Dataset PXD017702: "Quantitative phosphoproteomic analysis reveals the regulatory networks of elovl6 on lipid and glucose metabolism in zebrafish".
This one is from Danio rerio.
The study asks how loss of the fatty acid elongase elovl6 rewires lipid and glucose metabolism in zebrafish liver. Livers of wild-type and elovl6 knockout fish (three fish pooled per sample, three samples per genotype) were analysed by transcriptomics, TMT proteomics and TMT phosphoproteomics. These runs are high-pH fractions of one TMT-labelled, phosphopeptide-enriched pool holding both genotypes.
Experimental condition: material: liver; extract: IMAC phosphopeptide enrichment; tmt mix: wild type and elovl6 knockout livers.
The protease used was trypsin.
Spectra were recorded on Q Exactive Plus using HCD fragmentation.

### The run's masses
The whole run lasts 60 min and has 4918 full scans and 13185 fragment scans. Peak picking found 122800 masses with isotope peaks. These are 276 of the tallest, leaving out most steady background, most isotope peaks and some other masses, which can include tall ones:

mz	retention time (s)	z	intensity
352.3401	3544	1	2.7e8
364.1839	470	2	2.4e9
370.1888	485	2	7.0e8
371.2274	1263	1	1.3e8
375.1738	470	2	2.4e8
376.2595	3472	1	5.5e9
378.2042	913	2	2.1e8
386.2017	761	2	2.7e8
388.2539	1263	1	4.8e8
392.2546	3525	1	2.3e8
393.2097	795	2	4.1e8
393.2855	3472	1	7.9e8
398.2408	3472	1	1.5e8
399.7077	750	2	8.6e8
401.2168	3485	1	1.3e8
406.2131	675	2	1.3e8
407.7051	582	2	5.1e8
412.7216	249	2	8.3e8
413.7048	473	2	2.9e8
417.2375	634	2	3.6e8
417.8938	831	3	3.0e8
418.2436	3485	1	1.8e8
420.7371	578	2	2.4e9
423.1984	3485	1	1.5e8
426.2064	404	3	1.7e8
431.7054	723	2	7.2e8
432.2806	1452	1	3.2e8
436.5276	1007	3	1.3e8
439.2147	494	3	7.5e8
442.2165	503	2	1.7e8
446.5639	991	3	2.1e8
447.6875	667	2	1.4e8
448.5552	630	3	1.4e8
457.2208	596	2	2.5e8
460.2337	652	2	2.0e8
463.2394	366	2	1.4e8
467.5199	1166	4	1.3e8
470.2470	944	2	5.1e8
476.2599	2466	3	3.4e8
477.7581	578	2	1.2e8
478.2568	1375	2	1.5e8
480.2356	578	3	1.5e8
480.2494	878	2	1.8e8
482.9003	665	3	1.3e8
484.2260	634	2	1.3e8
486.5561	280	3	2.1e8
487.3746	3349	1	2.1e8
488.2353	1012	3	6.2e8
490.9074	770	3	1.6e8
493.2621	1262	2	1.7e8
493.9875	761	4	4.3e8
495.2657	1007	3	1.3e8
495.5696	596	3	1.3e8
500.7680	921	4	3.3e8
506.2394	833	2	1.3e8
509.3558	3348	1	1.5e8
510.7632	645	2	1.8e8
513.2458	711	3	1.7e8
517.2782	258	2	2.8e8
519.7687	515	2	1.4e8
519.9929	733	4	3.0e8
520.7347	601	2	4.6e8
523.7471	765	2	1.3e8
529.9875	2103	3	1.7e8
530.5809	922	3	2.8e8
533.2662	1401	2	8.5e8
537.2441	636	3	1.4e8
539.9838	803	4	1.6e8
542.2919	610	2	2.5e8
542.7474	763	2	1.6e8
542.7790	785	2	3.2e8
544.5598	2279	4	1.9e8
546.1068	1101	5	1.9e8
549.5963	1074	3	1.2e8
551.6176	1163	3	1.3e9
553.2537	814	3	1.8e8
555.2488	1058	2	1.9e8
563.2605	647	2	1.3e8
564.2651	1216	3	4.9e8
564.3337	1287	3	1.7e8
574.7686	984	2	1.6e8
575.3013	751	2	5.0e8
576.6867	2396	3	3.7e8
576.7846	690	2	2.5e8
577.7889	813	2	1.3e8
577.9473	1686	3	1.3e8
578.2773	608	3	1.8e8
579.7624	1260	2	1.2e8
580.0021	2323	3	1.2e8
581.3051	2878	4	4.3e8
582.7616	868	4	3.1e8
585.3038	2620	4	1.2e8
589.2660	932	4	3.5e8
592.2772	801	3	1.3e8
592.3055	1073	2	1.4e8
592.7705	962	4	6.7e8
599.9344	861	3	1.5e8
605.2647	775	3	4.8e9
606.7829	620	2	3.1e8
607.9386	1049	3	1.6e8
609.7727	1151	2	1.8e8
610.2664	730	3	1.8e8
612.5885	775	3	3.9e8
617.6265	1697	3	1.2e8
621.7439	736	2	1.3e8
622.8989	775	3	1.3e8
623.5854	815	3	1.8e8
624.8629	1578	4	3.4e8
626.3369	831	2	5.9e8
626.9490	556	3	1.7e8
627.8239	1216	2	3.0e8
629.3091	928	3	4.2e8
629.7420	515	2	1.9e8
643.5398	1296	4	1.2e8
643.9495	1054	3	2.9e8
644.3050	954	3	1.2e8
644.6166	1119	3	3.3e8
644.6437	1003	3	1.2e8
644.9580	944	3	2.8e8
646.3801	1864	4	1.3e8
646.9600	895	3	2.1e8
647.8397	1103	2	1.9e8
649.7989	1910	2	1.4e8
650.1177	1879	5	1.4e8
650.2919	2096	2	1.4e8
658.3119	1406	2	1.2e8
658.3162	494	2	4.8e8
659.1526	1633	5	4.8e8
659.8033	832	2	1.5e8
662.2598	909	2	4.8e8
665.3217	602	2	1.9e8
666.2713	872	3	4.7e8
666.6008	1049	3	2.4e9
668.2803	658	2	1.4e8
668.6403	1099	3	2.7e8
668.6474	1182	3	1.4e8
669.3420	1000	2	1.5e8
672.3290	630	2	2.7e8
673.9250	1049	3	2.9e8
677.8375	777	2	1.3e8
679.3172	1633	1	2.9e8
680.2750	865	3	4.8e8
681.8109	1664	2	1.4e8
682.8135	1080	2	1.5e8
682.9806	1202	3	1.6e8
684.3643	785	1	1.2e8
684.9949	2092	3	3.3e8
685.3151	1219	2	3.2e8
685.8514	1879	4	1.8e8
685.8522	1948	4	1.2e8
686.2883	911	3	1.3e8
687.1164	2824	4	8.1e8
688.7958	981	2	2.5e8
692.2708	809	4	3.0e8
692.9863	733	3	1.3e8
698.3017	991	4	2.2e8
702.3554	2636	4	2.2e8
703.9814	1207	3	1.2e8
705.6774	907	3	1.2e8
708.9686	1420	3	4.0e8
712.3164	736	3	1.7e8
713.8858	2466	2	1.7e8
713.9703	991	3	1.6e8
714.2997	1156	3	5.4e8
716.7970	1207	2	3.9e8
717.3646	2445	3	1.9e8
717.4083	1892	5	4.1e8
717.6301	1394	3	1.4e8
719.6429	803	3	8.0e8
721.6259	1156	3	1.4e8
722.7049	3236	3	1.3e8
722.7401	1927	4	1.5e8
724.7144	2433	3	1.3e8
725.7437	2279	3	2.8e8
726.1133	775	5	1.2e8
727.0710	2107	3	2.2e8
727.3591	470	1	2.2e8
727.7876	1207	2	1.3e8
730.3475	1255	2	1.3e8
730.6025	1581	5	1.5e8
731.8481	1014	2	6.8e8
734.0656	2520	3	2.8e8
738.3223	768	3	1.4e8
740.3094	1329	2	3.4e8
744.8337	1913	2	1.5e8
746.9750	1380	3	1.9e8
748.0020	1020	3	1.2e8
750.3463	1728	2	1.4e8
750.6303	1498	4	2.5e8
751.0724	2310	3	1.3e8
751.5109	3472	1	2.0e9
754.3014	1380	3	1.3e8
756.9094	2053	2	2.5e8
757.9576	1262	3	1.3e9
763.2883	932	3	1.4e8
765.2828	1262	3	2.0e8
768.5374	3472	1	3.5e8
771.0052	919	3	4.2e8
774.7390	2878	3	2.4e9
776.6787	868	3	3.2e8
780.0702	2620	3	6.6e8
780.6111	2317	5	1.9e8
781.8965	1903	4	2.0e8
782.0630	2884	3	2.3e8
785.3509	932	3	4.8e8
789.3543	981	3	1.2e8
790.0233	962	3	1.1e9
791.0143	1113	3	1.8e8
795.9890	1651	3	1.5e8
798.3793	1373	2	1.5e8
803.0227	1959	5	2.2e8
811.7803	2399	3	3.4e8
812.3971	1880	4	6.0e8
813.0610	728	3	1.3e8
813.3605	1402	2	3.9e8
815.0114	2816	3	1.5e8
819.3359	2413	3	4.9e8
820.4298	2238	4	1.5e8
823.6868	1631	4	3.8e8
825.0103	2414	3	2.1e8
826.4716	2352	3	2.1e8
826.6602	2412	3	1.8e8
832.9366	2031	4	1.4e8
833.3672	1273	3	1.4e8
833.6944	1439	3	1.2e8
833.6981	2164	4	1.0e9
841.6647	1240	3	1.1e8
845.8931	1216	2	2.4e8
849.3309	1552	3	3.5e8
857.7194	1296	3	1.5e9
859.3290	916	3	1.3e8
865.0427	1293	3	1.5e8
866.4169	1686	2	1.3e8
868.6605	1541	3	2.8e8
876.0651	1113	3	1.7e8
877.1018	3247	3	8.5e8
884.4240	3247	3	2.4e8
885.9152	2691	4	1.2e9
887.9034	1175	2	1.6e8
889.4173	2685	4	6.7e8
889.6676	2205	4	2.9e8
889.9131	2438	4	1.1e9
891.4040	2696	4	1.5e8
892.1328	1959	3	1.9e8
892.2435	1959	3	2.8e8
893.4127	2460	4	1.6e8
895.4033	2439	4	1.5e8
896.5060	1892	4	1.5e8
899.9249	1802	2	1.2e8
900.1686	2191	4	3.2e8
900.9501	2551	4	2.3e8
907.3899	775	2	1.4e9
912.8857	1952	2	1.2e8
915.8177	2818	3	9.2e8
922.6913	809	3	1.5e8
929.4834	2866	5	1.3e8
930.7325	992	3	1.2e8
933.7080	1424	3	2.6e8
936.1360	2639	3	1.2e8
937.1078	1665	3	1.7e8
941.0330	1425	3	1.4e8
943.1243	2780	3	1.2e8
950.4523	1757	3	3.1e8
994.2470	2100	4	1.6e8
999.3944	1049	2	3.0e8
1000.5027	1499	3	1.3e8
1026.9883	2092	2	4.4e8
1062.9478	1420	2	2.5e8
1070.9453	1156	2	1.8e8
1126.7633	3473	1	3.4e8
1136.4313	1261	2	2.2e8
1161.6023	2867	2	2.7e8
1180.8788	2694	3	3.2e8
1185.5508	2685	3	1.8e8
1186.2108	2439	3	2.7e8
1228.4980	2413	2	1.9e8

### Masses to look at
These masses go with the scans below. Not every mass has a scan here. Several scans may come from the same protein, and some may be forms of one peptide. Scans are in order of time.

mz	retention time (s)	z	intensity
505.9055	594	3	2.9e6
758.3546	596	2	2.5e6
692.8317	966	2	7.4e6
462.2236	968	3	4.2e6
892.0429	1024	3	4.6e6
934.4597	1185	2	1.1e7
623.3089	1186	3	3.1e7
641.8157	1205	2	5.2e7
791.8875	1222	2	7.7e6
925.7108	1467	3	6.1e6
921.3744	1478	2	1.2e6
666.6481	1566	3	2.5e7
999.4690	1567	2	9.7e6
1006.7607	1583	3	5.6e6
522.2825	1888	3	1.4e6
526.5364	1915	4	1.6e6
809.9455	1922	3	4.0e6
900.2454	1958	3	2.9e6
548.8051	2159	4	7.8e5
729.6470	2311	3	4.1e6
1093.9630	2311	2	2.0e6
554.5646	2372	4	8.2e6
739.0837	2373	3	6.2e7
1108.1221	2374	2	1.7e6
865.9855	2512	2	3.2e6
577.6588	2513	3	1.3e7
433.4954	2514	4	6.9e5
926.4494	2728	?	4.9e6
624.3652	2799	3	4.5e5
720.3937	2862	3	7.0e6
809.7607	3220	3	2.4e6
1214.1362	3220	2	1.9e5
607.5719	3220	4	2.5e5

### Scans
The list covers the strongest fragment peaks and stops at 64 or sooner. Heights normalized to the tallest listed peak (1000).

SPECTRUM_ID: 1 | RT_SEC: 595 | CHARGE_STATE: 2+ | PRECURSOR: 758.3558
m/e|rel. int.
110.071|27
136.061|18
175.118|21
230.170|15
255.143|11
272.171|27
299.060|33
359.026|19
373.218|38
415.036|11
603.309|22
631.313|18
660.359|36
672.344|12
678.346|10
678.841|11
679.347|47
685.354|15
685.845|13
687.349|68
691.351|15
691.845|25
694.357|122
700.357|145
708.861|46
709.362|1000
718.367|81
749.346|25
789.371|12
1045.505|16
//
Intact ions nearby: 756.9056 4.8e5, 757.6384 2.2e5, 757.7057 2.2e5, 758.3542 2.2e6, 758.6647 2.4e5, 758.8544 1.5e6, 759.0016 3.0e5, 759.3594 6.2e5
Peptide call: [+229.1629]-S[+79.9663]SSRGETETPR
Conf.: low
Other candidates: [+229.1629]-SS[+79.9663]SRGETETPR (very low); [+229.1629]-SSS[+79.9663]RGETETPR (very low)
Protein: Signal-induced proliferation-associated 1-like 3 (sipa1l3, A0A8M2BKX6)
Marked peaks (first sequence):
709.36  precursor-98^2+
373.22  y3
272.17  y2
749.35  precursor-18^2+
603.31  y5
175.12  y1
1045.51  b8-98
230.17  cleaved tag
789.37  y7
255.14  y2-17

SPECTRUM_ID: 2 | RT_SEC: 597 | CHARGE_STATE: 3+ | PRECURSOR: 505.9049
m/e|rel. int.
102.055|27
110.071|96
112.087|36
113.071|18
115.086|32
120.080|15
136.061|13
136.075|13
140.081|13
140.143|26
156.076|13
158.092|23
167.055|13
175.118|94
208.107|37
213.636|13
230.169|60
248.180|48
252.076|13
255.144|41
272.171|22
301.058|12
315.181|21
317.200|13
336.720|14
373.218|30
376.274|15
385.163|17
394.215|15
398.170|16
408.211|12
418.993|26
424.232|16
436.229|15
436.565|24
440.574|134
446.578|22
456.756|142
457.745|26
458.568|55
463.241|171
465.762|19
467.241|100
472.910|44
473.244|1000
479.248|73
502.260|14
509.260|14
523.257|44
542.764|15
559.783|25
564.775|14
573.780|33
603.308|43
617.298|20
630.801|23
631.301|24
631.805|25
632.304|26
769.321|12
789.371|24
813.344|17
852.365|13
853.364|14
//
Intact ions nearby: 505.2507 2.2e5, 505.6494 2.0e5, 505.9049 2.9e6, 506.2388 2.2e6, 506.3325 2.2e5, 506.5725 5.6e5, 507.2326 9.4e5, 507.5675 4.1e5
Peptide call: [+229.1629]-SS[+79.9663]SRGETETPR
Conf.: low
Other candidates: [+229.1629]-SSS[+79.9663]RGETETPR (very low); [+229.1629]-S[+79.9663]SSRGETETPR (very low)
Protein: Signal-induced proliferation-associated 1-like 3 (sipa1l3, A0A8M2BKX6)
Marked peaks (first sequence):
473.24  y8^2+
175.12  y1
230.17  cleaved tag
523.26  b8-98^2+
603.31  y5
255.14  y2-17
112.09  immonium R-17
573.78  b9-98^2+
373.22  y3
102.06  immonium E
789.37  y7
158.09  y1-17
272.17  y2
315.18  b4-98^2+
502.26  y4
317.20  b1
408.21  b6-98^2+

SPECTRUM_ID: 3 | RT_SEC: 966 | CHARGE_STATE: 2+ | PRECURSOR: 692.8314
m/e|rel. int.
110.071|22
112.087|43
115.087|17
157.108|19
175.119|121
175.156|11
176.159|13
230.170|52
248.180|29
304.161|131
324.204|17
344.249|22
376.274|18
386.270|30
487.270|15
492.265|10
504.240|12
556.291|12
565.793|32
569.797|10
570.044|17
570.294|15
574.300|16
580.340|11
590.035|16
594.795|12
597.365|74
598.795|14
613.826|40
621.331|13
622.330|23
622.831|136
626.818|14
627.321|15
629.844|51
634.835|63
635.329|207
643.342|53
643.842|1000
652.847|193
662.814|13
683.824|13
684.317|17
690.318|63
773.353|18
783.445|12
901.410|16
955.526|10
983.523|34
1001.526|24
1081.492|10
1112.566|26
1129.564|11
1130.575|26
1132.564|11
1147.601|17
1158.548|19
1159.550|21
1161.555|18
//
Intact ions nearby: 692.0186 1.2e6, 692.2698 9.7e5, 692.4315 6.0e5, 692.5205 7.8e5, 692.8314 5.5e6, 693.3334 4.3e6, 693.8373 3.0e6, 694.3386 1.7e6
Peptide call: [+229.1629]-RQT[+79.9663]WAEER
Conf.: high
Protein: LSM14A mRNA processing body assembly factor b isoform X4 (lsm14ab, A0AC58HSZ2)
Marked peaks:
643.84  precursor-98^2+
304.16  y2
175.12  y1
597.37  b3-98
690.32  y5
230.17  cleaved tag
112.09  immonium R-17
983.52  b6-98
386.27  b1
1112.57  b7-98
157.11  y1-18
773.35  y6-98
684.32  precursor-17^2+
901.41  y7-98
683.82  precursor-18^2+
504.24  y4
783.45  b4-98
1081.49  b6
492.27  b6-98^2+

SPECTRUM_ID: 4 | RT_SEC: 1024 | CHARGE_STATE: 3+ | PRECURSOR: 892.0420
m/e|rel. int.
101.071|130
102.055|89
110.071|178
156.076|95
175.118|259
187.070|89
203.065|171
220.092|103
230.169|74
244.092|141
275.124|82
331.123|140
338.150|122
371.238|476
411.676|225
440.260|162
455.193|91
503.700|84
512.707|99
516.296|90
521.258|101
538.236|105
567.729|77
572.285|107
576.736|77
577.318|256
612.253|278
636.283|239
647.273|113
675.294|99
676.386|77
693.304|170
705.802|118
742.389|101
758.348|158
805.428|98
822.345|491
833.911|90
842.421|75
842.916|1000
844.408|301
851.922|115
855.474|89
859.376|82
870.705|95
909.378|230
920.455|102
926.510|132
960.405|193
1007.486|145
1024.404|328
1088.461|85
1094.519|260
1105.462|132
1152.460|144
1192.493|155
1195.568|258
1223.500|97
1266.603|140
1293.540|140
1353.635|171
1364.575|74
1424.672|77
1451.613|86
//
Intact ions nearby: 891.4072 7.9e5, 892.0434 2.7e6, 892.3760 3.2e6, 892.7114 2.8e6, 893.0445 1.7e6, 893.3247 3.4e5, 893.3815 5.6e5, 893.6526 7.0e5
Peptide call: [+229.1629]-M[+15.9949]GSDGESDQASATSSDEVHS[+79.9663]PVR
Conf.: high
Protein: cyclin-dependent kinase (cdk16, A0A8M9Q3R1)
Marked peaks:
822.35  b6
371.24  y3
1024.40  b8
1094.52  y10-98
175.12  y1
1195.57  y11-98
577.32  y5-98
636.28  b4
909.38  b7
960.41  b8-64
110.07  immonium H
203.07  SD internal
1353.64  y13-98
693.30  b5
440.26  y4-98
758.35  b6-64
1192.49  y10
1007.49  y9-98
1152.46  b9
244.09  DQ internal
331.12  SDQ internal
1266.60  y12-98
1293.54  y11
1105.46  y9
101.07  immonium Q
338.15  y5^2+
647.27  y11^2+
572.29  b4-64
538.24  y4
920.46  y8-98
521.26  b3
675.29  y5
805.43  y7-98
1223.50  b10
870.71  precursor-64^3+
187.07  GE internal
102.06  immonium E
1451.61  y13
1088.46  b9-64
859.38  precursor-98^3+
1424.67  y14-98
676.39  y6-98
1364.58  y12
230.17  cleaved tag

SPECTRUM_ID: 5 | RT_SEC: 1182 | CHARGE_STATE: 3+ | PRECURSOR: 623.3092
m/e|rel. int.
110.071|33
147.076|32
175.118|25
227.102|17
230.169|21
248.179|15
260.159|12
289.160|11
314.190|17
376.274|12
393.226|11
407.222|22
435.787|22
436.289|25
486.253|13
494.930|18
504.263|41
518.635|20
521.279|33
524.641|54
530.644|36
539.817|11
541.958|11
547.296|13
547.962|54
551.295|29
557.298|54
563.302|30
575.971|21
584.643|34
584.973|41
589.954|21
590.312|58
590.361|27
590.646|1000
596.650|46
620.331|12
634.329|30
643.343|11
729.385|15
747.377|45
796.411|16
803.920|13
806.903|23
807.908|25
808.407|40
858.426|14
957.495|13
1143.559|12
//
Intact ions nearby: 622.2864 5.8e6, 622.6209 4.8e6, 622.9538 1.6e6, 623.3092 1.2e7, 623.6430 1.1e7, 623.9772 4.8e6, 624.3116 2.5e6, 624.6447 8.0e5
Peptide call: [+229.1629]-T[+79.9663]ASRGEVESRPELQ
Conf.: medium
Other candidates: [+229.1629]-TAS[+79.9663]RGEVESRPELQ (very low)
Protein: CKLF-like MARVEL transmembrane domain containing 4 (cmtm4, Q6DGM6)
Marked peaks (first sequence):
590.65  precursor-98^3+
521.28  b8-98^2+
147.08  y1
407.22  b6-98^2+
230.17  cleaved tag
227.10  PE internal
314.19  b4-98^2+
729.39  y6
858.43  y7
486.25  y4
957.50  y8
1143.56  y10
260.16  y2

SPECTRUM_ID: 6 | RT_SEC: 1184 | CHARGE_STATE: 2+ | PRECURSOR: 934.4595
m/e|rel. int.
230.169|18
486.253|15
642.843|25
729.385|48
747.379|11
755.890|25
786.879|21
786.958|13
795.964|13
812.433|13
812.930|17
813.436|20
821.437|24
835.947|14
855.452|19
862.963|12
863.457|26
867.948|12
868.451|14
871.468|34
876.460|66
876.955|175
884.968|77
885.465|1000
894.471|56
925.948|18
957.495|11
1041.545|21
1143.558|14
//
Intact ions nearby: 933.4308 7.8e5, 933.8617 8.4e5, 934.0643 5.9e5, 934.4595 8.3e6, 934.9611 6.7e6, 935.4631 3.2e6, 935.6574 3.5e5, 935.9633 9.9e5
Peptide call: [+229.1629]-TAS[+79.9663]RGEVESRPELQ
Conf.: low
Other candidates: [+229.1629]-T[+79.9663]ASRGEVESRPELQ (low)
Protein: CKLF-like MARVEL transmembrane domain containing 4 (cmtm4, Q6DGM6)
Marked peaks (first sequence):
885.47  precursor-98^2+
729.39  y6
642.84  b10-98^2+
755.89  b12-98^2+
1041.55  b8-98
813.44  b6-98
925.95  precursor-17^2+
230.17  cleaved tag
812.93  b13-98^2+ 13C
486.25  y4
1143.56  y10
812.43  b13-98^2+
957.50  y8

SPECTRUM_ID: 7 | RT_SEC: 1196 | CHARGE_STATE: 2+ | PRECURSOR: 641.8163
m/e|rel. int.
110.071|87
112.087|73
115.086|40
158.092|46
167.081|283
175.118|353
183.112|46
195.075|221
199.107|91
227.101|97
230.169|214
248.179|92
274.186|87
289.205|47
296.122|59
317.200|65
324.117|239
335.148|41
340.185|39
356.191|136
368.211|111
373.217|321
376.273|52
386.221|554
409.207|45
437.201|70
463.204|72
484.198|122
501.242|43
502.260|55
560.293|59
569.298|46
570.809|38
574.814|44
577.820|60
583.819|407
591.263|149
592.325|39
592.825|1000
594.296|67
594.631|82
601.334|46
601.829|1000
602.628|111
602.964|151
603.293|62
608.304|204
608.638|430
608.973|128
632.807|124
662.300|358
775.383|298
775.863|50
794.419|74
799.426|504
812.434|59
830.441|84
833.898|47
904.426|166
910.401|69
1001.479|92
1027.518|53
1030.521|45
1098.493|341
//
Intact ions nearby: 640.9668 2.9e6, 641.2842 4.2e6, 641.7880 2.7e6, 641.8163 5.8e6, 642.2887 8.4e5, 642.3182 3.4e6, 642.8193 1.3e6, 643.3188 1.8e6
Peptide call: [+229.1629]-SS[+79.9663]PSLEPTR
Conf.: high
Protein: LSM14A mRNA processing body assembly factor b isoform X4 (lsm14ab, A0AC58HSZ2)
Marked peaks:
592.83  precursor-98^2+
386.22  b2-98
799.43  y7
175.12  y1
373.22  y3
230.17  cleaved tag
356.19  y3-17
632.81  precursor-18^2+
484.20  b2
112.09  immonium R-17
910.40  b6
317.20  b1
812.43  b6-98
502.26  y4
289.21  a1
158.09  y1-17
340.19  LEP internal

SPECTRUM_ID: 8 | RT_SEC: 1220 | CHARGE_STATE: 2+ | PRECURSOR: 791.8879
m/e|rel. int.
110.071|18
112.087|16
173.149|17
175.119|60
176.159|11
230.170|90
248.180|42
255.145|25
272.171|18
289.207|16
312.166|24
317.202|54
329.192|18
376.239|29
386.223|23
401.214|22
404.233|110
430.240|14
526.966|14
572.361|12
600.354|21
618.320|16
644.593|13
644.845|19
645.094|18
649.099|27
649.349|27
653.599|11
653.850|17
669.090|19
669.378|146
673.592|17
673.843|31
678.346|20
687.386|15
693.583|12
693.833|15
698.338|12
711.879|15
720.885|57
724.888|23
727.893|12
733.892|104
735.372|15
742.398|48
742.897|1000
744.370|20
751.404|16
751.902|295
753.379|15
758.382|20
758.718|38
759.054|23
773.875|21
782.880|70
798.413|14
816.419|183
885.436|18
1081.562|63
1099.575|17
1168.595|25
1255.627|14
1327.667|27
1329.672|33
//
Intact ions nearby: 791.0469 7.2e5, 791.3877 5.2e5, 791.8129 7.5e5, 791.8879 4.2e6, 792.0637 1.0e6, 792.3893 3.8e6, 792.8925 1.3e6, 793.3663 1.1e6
Peptide call: [+229.1629]-SSPVS[+79.9663]PTSTTGPR
Conf.: high
Protein: Cingulin-like 1 (cgnl1, F1R1I5)
Marked peaks:
742.90  precursor-98^2+
816.42  y8
669.38  b5-98
404.23  b2
230.17  cleaved tag
782.88  precursor-18^2+
1081.56  y11-98
175.12  y1
317.20  b1
376.24  a2
1168.60  y12-98
255.15  y2-17
312.17  y3-17
386.22  b2-18
600.35  b4
329.19  y3
272.17  y2
885.44  y9-98
289.21  a1
112.09  immonium R-17
618.32  y6
430.24  y4
798.41  y8-18
572.36  a4

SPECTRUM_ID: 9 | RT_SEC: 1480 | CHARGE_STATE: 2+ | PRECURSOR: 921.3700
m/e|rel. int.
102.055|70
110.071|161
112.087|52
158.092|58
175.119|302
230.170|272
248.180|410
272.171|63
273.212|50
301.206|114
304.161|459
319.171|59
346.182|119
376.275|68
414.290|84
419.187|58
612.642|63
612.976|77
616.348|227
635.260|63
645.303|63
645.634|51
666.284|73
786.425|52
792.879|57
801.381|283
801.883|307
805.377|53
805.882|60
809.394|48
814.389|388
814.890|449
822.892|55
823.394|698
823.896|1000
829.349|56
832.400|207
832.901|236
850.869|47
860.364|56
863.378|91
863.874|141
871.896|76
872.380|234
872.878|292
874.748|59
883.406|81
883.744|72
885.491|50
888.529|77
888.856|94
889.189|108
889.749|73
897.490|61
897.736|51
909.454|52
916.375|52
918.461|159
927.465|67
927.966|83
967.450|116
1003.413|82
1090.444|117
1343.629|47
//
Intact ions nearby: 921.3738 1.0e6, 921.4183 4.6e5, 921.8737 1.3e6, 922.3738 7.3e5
Peptide call: [+229.1629]-ALSDTS[+79.9663]VGS[+79.9663]SEDER
Conf.: low
Other candidates: [+229.1629]-ALSDT[+79.9663]SVGS[+79.9663]SEDER (very low)
Protein: non-specific serine/threonine protein kinase (slka, F1Q5H3)
Marked peaks (first sequence):
304.16  y2
175.12  y1
872.88  precursor-98^2+ 13C
230.17  cleaved tag
872.38  precursor-98^2+
616.35  b4
301.21  b1
414.29  b2
102.06  immonium E
635.26  y5
158.09  y1-17
419.19  y3
860.36  y8-98
112.09  immonium R-17
273.21  a1
885.49  b7-98

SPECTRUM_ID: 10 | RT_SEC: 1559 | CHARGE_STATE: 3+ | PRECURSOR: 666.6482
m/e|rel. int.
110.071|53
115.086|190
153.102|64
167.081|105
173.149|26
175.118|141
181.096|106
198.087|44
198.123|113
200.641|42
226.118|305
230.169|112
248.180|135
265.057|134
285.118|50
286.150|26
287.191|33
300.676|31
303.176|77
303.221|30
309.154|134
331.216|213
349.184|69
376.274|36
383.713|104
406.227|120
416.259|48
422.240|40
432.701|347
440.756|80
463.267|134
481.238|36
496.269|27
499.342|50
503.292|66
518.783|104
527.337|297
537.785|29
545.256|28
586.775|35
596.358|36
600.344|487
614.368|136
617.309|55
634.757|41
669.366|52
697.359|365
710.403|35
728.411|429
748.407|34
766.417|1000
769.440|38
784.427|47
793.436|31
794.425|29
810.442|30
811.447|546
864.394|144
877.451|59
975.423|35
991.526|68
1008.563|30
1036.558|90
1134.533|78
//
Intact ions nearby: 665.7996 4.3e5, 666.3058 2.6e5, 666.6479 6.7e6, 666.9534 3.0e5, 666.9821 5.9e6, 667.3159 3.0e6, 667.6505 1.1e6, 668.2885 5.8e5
Peptide call: [+229.1629]-TPVSNT[+79.9663]PQPS[+79.9663]PSLQR
Conf.: high
Protein: BAR/IMD domain-containing adapter protein 2-like 1 (baiap2l1b, A0A8M3AYE5)
Marked peaks:
766.42  y7-98
811.45  b6-98
600.34  y5
728.41  b5
432.70  y7^2+
226.12  PQ internal
527.34  b3
331.22  b1
864.39  y7
175.12  y1
614.37  b4
265.06  PS[+79.9663] internal
198.12  PQ-28 internal
230.17  cleaved tag
383.71  y7-98^2+
1036.56  b8-98
1134.53  b8
303.18  y2
991.53  y9-98
503.29  y4
669.37  y6-98
499.34  a3
416.26  y3
596.36  b4-18
710.40  b5-18
975.42  y8-17
586.78  y10-98^2+
300.68  y5^2+
303.22  a1
545.26  y9^2+
496.27  y9-98^2+
286.15  y2-17

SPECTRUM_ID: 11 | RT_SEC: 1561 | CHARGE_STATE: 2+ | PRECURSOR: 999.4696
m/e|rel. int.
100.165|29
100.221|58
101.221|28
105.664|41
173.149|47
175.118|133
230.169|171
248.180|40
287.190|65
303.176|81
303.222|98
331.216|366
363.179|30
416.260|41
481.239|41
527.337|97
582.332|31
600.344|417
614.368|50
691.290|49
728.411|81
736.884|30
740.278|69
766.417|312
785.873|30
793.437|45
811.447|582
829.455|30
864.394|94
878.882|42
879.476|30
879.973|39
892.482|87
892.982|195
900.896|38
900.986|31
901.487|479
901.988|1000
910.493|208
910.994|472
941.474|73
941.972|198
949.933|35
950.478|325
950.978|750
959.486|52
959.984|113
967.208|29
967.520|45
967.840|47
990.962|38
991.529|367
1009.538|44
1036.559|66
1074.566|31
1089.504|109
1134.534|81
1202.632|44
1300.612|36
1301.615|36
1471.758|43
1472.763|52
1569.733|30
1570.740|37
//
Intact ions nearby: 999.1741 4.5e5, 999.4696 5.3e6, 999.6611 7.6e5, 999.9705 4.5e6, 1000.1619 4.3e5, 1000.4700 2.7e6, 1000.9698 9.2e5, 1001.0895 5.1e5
The same neutral mass as scan 10, at another charge and at about the same time. The peaks in common include scan 10's b4, b5, b8, y1, y2, y3, y5 and y7.
Peptide call: [+229.1629]-TPVSNT[+79.9663]PQPS[+79.9663]PSLQR
Conf.: high
Protein: BAR/IMD domain-containing adapter protein 2-like 1 (baiap2l1b, A0A8M3AYE5)
Marked peaks:
811.45  b6-98
600.34  y5
991.53  y9-98
331.22  b1
950.48  precursor-98^2+
766.42  y7-98
230.17  cleaved tag
175.12  y1
1089.50  y9
303.22  a1
527.34  b3
864.39  y7
303.18  y2
728.41  b5
1134.53  b8
1036.56  b8-98
614.37  b4
416.26  y3
1570.74  y14-98 13C
1300.61  b10-98
1301.62  b10-98 13C
582.33  y5-18
1569.73  y14-98

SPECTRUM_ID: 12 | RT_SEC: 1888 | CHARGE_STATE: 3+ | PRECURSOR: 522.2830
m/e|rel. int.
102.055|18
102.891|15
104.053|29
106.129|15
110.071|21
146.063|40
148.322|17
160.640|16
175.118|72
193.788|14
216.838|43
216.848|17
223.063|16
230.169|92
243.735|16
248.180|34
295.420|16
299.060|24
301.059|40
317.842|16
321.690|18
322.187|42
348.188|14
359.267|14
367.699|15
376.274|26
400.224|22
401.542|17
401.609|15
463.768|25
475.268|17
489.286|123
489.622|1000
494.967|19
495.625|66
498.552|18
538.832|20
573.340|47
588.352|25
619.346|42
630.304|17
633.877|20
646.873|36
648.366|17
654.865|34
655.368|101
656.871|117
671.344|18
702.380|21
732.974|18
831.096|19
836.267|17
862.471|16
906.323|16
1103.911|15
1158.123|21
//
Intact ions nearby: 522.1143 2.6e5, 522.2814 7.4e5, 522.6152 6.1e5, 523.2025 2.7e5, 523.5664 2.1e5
Peptide call: [+229.1629]-STGLMK[+229.1629]S[+79.9663]FR
Conf.: low
Protein: Exocyst complex component 3-like protein 4 isoform X1 (exoc3l4, A0AC58H1A7), if the peptide is right
Marked peaks:
489.62  precursor-98^3+
230.17  cleaved tag
175.12  y1
573.34  b7-98^2+
322.19  y2
646.87  b8-98^2+
104.05  immonium M
588.35  b4
538.83  b6^2+
475.27  b3

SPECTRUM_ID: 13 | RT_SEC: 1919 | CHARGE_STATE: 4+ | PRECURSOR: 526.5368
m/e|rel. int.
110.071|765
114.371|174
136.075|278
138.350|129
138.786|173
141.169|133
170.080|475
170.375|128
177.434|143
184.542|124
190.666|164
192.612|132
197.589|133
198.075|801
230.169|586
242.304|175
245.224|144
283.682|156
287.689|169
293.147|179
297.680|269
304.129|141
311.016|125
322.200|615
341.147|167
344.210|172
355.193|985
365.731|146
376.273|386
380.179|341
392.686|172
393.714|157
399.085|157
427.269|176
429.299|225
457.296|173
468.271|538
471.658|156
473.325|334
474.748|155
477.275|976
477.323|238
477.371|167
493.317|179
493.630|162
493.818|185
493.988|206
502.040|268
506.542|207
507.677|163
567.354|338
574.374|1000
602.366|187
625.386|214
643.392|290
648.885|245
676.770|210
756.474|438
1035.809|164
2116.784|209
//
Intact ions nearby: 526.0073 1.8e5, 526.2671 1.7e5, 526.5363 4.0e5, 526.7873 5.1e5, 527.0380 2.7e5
Peptide call: [+229.1629]-NIHDYFSK[+229.1629]S[+79.9663]PK[+229.1629]
Conf.: low
Other candidates: [+229.1629]-NIHDYFS[+79.9663]K[+229.1629]SPK[+229.1629] (very low)
Protein: Bifunctional polynucleotide phosphatase/kinase (pnkp, A0A0R4IRS4), if the peptide is right
Marked peaks (first sequence):
355.19  b4^2+
110.07  immonium H
230.17  cleaved tag
376.27  y1
567.35  y6-98^2+
473.33  y2
136.08  immonium Y
297.68  b3^2+
502.04  precursor-98^4+
648.89  y7-98^2+
429.30  a2
493.82  y5-98^2+
457.30  b2
344.21  b1

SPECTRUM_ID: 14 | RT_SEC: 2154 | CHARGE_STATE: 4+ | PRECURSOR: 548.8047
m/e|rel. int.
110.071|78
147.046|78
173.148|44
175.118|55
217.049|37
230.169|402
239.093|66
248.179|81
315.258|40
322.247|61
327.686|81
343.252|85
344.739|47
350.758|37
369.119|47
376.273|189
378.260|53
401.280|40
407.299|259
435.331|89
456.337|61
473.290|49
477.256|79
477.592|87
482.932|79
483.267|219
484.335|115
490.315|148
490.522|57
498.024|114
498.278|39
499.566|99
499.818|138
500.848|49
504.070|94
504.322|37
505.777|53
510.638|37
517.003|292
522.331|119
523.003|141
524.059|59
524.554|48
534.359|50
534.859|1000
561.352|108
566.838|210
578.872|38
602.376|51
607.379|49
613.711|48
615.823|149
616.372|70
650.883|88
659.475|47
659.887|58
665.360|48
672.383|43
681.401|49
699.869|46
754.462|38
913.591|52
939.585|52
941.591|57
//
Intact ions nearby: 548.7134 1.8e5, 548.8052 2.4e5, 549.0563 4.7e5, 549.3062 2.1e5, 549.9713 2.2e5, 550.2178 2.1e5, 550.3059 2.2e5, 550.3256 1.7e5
Peptide call: [+229.1629]-K[+229.1629]IS[+79.9663]FTDVSSQANK[+229.1629]
Conf.: low
Other candidates: [+229.1629]-K[+229.1629]ISFT[+79.9663]DVSSQANK[+229.1629] (very low)
Protein: TBC1 domain family member 4 (tbc1d4, A0A8M1RM25)
Marked peaks (first sequence):
230.17  cleaved tag
566.84  b6-98^2+
376.27  y1
615.82  b6^2+
490.32  y2
561.35  y3
616.37  b7-98^2+
659.89  b8-98^2+
473.29  y2-17
665.36  b7^2+
699.87  b8-18^2+
672.38  y4-17
350.76  b2^2+

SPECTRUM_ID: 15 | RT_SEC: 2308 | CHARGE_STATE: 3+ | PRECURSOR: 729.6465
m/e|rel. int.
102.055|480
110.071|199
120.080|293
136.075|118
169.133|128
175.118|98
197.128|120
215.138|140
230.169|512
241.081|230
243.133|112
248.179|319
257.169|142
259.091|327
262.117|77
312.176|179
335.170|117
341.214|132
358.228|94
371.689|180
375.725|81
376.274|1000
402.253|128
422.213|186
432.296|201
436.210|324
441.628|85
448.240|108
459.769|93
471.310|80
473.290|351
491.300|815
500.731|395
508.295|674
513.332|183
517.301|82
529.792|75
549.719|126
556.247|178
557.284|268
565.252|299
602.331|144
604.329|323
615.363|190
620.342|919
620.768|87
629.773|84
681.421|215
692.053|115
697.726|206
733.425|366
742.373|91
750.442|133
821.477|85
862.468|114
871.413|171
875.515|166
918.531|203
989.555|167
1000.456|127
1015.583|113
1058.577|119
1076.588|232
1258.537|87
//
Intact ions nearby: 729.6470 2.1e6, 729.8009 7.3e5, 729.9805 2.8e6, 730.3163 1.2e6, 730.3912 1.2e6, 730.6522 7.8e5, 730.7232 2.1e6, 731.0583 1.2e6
Peptide call: [+229.1629]-TAAMS[+79.9663]S[+79.9663]EEEELEDK[+229.1629]
Conf.: high
Protein: Aprataxin and PNK-like factor isoform X1 (aplf, A0AC58JG32)
Marked peaks:
376.27  y1
620.34  y3
491.30  y2
230.17  cleaved tag
102.06  immonium E
733.43  y4
473.29  b3
604.33  b4
602.33  y3-18
402.25  b2
862.47  y5

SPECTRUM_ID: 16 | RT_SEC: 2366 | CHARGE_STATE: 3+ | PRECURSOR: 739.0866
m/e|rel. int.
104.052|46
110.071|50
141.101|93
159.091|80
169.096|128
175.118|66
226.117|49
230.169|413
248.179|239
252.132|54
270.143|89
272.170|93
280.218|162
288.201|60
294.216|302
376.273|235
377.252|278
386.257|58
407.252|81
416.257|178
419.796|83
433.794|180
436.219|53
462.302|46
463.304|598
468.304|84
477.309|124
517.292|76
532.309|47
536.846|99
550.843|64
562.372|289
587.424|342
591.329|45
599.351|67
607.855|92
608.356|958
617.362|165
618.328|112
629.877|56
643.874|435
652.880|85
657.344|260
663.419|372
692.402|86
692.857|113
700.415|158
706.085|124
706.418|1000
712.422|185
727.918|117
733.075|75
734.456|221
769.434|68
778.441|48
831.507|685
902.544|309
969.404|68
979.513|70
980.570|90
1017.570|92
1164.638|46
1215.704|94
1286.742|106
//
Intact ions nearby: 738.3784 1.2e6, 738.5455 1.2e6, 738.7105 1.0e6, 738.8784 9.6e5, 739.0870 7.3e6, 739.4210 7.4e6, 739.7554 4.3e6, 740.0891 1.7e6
Peptide call: [+229.1629]-K[+229.1629]PS[+79.9663]LSFDAPATVSK[+229.1629]
Conf.: fairly high
Protein: Carbohydrate-responsive element-binding protein-like (mlxipl, A0A0R5P9V6)
Marked peaks:
706.42  precursor-98^3+
608.36  b7-98^2+
831.51  y6
463.30  y2
643.87  b8-98^2+
230.17  cleaved tag
663.42  y4
587.42  b1
902.54  y7
294.22  b1^2+
562.37  y3
377.25  b3-98^2+
657.34  b7^2+
376.27  y1
734.46  y5
433.79  b4-98^2+
416.26  y6^2+
169.10  AP internal
477.31  b5-98^2+
727.92  b10-98^2+
692.86  b8^2+
1286.74  b8-98
1215.70  b7-98
141.10  AP-28 internal
1017.57  y8
270.14  PAT internal
692.40  b9-98^2+
407.25  y6-18^2+
517.29  b5-18^2+
733.08  precursor-18^3+
550.84  b6-98^2+
252.13  PAT-18 internal
778.44  b11-98^2+
1164.64  y9

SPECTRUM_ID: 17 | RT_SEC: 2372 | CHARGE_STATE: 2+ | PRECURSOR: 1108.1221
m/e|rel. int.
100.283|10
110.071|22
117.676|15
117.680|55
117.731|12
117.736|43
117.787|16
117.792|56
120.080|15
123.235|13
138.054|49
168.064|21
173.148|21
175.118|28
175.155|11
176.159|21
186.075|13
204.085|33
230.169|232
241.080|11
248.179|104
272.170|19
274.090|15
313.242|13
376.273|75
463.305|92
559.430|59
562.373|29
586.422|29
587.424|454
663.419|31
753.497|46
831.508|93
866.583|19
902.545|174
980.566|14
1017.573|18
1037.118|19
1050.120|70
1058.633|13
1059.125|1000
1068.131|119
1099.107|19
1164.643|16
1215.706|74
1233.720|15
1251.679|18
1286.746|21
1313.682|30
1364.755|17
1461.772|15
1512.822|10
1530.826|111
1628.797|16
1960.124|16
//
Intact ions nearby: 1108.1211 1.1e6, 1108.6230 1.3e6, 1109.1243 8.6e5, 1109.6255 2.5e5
The same neutral mass as scan 16, at another charge and at about the same time. The peaks in common include scan 16's y1, y2, y3, y4, y6, y7, y8 and y9.
Peptide call: [+229.1629]-K[+229.1629]PS[+79.9663]LSFDAPATVSK[+229.1629]
Conf.: high
Protein: Carbohydrate-responsive element-binding protein-like (mlxipl, A0A0R5P9V6)
Marked peaks:
1059.13  precursor-98^2+
587.42  b1
230.17  cleaved tag
902.55  y7
1530.83  y13-98
831.51  y6
463.31  y2
376.27  y1
1215.71  b7-98
559.43  a1
753.50  b3-98
663.42  y4
1313.68  b7
562.37  y3
1286.75  b8-98
866.58  b4-98
1099.11  precursor-18^2+
1017.57  y8
1251.68  y10
1364.76  y11
1164.64  y9
1628.80  y13
120.08  immonium F

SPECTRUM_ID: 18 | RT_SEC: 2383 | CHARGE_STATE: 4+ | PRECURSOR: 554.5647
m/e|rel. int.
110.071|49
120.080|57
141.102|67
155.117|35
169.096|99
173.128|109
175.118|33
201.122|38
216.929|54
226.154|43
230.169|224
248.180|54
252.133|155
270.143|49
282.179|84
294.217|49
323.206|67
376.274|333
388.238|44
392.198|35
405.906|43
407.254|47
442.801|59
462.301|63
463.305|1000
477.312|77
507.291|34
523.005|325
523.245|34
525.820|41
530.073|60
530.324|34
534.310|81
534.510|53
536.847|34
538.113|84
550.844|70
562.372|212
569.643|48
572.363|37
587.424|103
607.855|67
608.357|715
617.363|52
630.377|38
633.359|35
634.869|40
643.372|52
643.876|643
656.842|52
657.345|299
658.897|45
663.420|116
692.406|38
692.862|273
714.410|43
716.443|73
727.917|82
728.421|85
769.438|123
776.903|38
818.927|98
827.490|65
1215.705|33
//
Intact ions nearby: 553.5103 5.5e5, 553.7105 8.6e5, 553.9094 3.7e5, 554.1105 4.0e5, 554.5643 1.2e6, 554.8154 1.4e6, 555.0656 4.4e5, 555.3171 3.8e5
Same neutral mass as scan 17, in a different charge state and at about the same time. A modification may sit on another residue here, which would move the fragments between the two sites. Recurring here: that scan's b1, y1, y2, y3 and y4.
Peptide call: [+229.1629]-K[+229.1629]PSLS[+79.9663]FDAPATVSK[+229.1629]
Conf.: fairly high
Other candidates: [+229.1629]-K[+229.1629]PS[+79.9663]LSFDAPATVSK[+229.1629] (very low)
Protein: Carbohydrate-responsive element-binding protein-like (mlxipl, A0A0R5P9V6)
Marked peaks (first sequence):
463.31  y2
608.36  b7-98^2+
643.88  b8-98^2+
376.27  y1
657.35  b7^2+
692.86  b8^2+
230.17  cleaved tag
562.37  y3
252.13  PAT-18 internal
663.42  y4
173.13  SL-28 internal
587.42  b1
169.10  AP internal
728.42  b10-98^2+ 13C
727.92  b10-98^2+
477.31  b5-98^2+
716.44  y5-18
550.84  b6-98^2+
323.21  y4-18^2+
141.10  AP-28 internal
442.80  b4^2+
120.08  immonium F
270.14  PAT internal
294.22  b1^2+
407.25  y6-18^2+
692.41  b9-98^2+
776.90  b10^2+
201.12  SL internal
1215.71  b7-98

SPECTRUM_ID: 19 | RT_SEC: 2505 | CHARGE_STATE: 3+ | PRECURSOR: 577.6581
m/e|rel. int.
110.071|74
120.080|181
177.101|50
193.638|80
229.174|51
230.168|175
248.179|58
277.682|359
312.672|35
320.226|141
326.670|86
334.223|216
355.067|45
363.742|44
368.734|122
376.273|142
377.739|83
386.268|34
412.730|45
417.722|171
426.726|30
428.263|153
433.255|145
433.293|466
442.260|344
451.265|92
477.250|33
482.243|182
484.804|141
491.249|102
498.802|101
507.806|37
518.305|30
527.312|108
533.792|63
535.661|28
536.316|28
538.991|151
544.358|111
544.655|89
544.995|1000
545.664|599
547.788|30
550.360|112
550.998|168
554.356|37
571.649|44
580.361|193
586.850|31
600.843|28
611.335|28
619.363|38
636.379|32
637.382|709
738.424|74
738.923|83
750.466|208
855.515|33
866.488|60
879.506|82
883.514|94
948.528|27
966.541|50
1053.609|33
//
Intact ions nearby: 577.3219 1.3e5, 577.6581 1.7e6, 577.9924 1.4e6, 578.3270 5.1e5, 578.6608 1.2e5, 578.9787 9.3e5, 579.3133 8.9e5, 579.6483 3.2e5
Peptide call: [+229.1629]-RVS[+79.9663]LSEIGFGK[+229.1629]
Conf.: high
Protein: cyclin-dependent kinase (cdk16, A0A8M9Q3R1)
Marked peaks:
545.00  precursor-98^3+
637.38  y4
433.29  y2
277.68  b3-98^2+
442.26  b6-98^2+
334.22  b4-98^2+
750.47  y5
580.36  y3
482.24  b6-18^2+
120.08  immonium F
230.17  cleaved tag
417.72  b5-18^2+
376.27  y1
527.31  b8-98^2+
491.25  b6^2+
498.80  b7-98^2+
883.51  b6-98
326.67  b3^2+
377.74  b5-98^2+
879.51  y6
193.64  b1^2+
966.54  y7
571.65  precursor-18^3+
554.36  b3-98
386.27  b1
1053.61  b8-98
426.73  b5^2+
547.79  b7^2+
600.84  b9-98^2+
948.53  y7-18

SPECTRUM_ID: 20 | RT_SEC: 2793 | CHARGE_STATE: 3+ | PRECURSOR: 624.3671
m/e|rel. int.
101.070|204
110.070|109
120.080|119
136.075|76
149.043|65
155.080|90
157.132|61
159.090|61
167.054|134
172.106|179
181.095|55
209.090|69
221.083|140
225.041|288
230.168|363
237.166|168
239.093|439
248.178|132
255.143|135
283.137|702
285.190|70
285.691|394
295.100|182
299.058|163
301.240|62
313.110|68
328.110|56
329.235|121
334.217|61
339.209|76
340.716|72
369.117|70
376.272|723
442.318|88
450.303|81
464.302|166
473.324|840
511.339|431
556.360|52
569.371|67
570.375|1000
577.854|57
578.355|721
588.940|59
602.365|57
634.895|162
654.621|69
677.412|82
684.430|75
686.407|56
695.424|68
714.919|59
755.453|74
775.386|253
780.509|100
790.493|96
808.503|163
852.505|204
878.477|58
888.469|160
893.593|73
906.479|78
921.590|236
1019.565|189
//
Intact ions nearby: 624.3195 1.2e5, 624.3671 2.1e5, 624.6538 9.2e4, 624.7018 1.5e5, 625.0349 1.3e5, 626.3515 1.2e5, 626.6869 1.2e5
Peptide call: [+229.1629]-VLS[+79.9663]PSLLPGQPPK[+229.1629]
Conf.: high
Protein: E3 ubiquitin-protein ligase MSL2 (msl2a, B0V0X0)
Marked peaks:
570.38  y3
473.32  y2
376.27  y1
283.14  PGQ internal
511.34  b3-98
285.69  y3^2+
230.17  cleaved tag
775.39  b5-18
921.59  b7-98
852.51  y6
101.07  immonium Q
1019.57  b7
237.17  y2^2+
808.50  b6-98
888.47  b6-18
329.24  b1
155.08  PG internal
442.32  b2
906.48  b6
755.45  y5
695.42  b5-98
301.24  a1

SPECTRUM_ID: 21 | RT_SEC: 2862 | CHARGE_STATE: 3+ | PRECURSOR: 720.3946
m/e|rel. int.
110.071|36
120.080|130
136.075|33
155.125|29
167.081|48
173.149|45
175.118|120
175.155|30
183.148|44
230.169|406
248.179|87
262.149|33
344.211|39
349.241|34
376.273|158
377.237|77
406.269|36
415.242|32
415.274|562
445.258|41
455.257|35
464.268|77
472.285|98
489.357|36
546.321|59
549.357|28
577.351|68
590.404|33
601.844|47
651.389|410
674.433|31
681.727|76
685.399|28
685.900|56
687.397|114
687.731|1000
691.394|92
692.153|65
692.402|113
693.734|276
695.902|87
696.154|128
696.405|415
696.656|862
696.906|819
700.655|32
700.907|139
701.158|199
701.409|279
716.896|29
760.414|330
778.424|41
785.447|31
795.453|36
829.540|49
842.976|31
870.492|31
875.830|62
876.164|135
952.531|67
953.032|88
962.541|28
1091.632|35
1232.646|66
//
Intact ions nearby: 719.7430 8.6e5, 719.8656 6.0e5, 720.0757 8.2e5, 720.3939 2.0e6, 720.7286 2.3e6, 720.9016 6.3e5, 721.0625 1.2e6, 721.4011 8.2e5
Peptide call: [+229.1629]-FSLNS[+79.9663]PLFDK[+229.1629]PLSR
Conf.: high
Protein: cyclin-dependent kinase (cdk16, A0A8M9Q3R1)
Marked peaks:
687.73  precursor-98^3+
415.27  y5^2+
651.39  y9^2+
230.17  cleaved tag
760.41  b5-98
120.08  immonium F
175.12  y1
472.29  y4
691.39  b4
464.27  b2
377.24  b1
577.35  b3
1232.65  b9-98
546.32  y7^2+
685.90  y10-98^2+
829.54  y5
406.27  y5-18^2+
795.45  b10-98^2+
455.26  y4-17
1091.63  y7
349.24  a1
262.15  y2
842.98  y13-98^2+
549.36  a3

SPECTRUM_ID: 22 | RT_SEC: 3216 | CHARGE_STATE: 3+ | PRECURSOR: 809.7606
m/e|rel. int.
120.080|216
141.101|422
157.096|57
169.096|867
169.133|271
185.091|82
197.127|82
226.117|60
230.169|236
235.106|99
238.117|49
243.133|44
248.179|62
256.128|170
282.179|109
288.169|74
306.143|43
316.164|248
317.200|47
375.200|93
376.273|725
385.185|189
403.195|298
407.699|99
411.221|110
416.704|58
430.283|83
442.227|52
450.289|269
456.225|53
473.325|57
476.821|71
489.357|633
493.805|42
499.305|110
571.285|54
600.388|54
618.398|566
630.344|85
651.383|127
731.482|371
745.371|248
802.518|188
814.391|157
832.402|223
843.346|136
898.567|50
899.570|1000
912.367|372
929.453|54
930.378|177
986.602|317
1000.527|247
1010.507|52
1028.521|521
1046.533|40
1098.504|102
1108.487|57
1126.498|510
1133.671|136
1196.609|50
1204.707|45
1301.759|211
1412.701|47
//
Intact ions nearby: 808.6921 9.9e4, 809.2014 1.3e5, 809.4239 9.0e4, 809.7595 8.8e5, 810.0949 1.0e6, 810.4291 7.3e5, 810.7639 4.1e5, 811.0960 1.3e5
Peptide call: [+229.1629]-SLS[+79.9663]MDSPVPAFSPALELK[+229.1629]
Conf.: high
Protein: Zinc finger and BTB domain-containing protein 21 isoform X1 (zbtb21, A0A8N7TFD6)
Marked peaks:
899.57  y6
169.10  PA internal
376.27  y1
489.36  y2
618.40  y3
1028.52  b8-98
1126.50  b8
141.10  PA-28 internal
912.37  b6-18
731.48  y4
986.60  y7
403.20  PAFS internal
169.13  PV-28 internal
450.29  y6^2+
316.16  PAF internal
745.37  b5-98
230.17  cleaved tag
832.40  b6-98
120.08  immonium F
1301.76  y10
802.52  y5
930.38  b6
256.13  SPA internal
843.35  b5
1133.67  y8
651.38  y10^2+
499.31  b3-98
411.22  PALE internal
282.18  PAL internal
1098.50  a8
235.11  FS internal
630.34  b4-98
430.28  b2
185.09  SP internal
197.13  PV internal
1108.49  b8-18
157.10  SP-28 internal
600.39  y3-18
929.45  b7-98
571.29  PAFSPA internal
1196.61  b10-98
238.12  SPA-18 internal
317.20  b1
1204.71  y9
243.13  LE internal
306.14  AFS internal
493.81  y7^2+

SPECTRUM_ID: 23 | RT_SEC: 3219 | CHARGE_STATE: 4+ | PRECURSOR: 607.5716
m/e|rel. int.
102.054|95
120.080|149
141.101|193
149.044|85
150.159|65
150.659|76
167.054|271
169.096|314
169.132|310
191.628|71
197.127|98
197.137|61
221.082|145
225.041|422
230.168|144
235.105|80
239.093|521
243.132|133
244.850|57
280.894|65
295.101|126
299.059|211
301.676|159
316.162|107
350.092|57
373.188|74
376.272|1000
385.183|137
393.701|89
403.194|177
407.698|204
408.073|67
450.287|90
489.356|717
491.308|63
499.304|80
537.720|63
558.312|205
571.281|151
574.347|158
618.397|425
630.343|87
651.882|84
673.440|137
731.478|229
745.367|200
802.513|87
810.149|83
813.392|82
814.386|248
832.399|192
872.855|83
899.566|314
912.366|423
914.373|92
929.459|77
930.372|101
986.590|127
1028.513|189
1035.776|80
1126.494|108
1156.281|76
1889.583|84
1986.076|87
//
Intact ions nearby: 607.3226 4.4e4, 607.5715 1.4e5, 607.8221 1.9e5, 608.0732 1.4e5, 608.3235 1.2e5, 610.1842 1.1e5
The same neutral mass as scan 22, at another charge and at about the same time. Recurring here: scan 22's y1, y2, y3, y4, y5, y6, y6^2+ and y7.
Peptide call: [+229.1629]-SLS[+79.9663]MDSPVPAFSPALELK[+229.1629]
Conf.: medium
Other candidates: [+229.1629]-S[+79.9663]LSMDSPVPAFSPALELK[+229.1629] (very low)
Protein: Zinc finger and BTB domain-containing protein 21 isoform X1 (zbtb21, A0A8N7TFD6)
Marked peaks (first sequence):
376.27  y1
489.36  y2
618.40  y3
912.37  b6-18
169.10  PA internal
899.57  y6
169.13  PV-28 internal
731.48  y4
745.37  b5-98
141.10  PA-28 internal
832.40  b6-98
1028.51  b8-98
403.19  PAFS internal
571.28  PAFSPA internal
120.08  immonium F
230.17  cleaved tag
243.13  LE internal
986.59  y7
1126.49  b8
316.16  PAF internal
930.37  b6
197.13  PV internal
102.05  immonium E
450.29  y6^2+
630.34  b4-98
802.51  y5
235.11  FS internal
499.30  b3-98
929.46  b7-98

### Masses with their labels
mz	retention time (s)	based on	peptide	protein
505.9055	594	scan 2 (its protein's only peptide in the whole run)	[+229.1629]-SS[+79.9663]SRGETETPR (site uncertain)	sipa1l3 (rests on one peptide)
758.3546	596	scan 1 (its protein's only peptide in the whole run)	[+229.1629]-S[+79.9663]SSRGETETPR (site uncertain)	sipa1l3 (rests on one peptide)
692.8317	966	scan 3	[+229.1629]-RQT[+79.9663]WAEER	lsm14ab
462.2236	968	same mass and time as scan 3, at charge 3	[+229.1629]-RQT[+79.9663]WAEER	lsm14ab
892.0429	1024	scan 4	[+229.1629]-M[+15.9949]GSDGESDQASATSSDEVHS[+79.9663]PVR	cdk16
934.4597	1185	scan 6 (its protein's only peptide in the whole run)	[+229.1629]-TAS[+79.9663]RGEVESRPELQ (site uncertain)	cmtm4 (rests on one peptide)
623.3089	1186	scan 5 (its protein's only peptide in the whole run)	[+229.1629]-T[+79.9663]ASRGEVESRPELQ (site uncertain)	cmtm4 (rests on one peptide)
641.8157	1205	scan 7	[+229.1629]-SS[+79.9663]PSLEPTR	lsm14ab
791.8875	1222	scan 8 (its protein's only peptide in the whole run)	[+229.1629]-SSPVS[+79.9663]PTSTTGPR	cgnl1 (rests on one peptide)
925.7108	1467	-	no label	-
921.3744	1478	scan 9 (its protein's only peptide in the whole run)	[+229.1629]-ALSDTS[+79.9663]VGS[+79.9663]SEDER (site uncertain)	slka (rests on one peptide)
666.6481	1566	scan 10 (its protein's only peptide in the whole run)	[+229.1629]-TPVSNT[+79.9663]PQPS[+79.9663]PSLQR	baiap2l1b (rests on one peptide)
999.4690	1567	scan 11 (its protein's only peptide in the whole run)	[+229.1629]-TPVSNT[+79.9663]PQPS[+79.9663]PSLQR	baiap2l1b (rests on one peptide)
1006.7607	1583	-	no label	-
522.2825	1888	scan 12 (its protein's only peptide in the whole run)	[+229.1629]-STGLMK[+229.1629]S[+79.9663]FR (only a guess)	exoc3l4, if the peptide is right (rests on one peptide)
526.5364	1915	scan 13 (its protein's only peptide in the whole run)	[+229.1629]-NIHDYFSK[+229.1629]S[+79.9663]PK[+229.1629] (uncertain)	pnkp, if the peptide is right (rests on one peptide)
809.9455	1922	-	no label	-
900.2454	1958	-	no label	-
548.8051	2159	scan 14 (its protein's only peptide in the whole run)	[+229.1629]-K[+229.1629]IS[+79.9663]FTDVSSQANK[+229.1629] (site uncertain)	tbc1d4 (rests on one peptide)
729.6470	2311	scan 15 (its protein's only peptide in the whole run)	[+229.1629]-TAAMS[+79.9663]S[+79.9663]EEEELEDK[+229.1629]	aplf (rests on one peptide)
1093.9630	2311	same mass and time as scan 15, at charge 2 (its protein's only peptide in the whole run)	[+229.1629]-TAAMS[+79.9663]S[+79.9663]EEEELEDK[+229.1629]	aplf (rests on one peptide)
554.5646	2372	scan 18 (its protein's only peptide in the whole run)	[+229.1629]-K[+229.1629]PSLS[+79.9663]FDAPATVSK[+229.1629] (site uncertain)	mlxipl (rests on one peptide)
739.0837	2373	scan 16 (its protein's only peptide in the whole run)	[+229.1629]-K[+229.1629]PS[+79.9663]LSFDAPATVSK[+229.1629]	mlxipl (rests on one peptide)
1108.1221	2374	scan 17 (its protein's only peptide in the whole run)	[+229.1629]-K[+229.1629]PS[+79.9663]LSFDAPATVSK[+229.1629]	mlxipl (rests on one peptide)
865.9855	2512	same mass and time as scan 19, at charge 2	[+229.1629]-RVS[+79.9663]LSEIGFGK[+229.1629]	cdk16
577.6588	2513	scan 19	[+229.1629]-RVS[+79.9663]LSEIGFGK[+229.1629]	cdk16
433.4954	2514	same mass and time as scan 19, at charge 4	[+229.1629]-RVS[+79.9663]LSEIGFGK[+229.1629]	cdk16
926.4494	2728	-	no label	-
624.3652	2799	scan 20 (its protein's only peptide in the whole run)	[+229.1629]-VLS[+79.9663]PSLLPGQPPK[+229.1629]	msl2a (rests on one peptide)
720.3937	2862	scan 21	[+229.1629]-FSLNS[+79.9663]PLFDK[+229.1629]PLSR	cdk16
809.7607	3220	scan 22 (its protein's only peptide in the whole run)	[+229.1629]-SLS[+79.9663]MDSPVPAFSPALELK[+229.1629]	zbtb21 (rests on one peptide)
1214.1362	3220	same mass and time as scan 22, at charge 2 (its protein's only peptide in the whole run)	[+229.1629]-SLS[+79.9663]MDSPVPAFSPALELK[+229.1629]	zbtb21 (rests on one peptide)
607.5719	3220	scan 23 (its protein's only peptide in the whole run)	[+229.1629]-SLS[+79.9663]MDSPVPAFSPALELK[+229.1629] (site uncertain)	zbtb21 (rests on one peptide)

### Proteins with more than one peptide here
- Scans 3 and 7: 2 peptides of LSM14A mRNA processing body assembly factor b isoform X4 (lsm14ab, A0AC58HSZ2). These scans cover residues 15-23 and 232-239 of its 321 residues.
- Scans 4, 19 and 21: 3 peptides of cyclin-dependent kinase (cdk16, A0A8M9Q3R1). These scans cover residues 104-126, 162-175 and 179-189 of its 537 residues.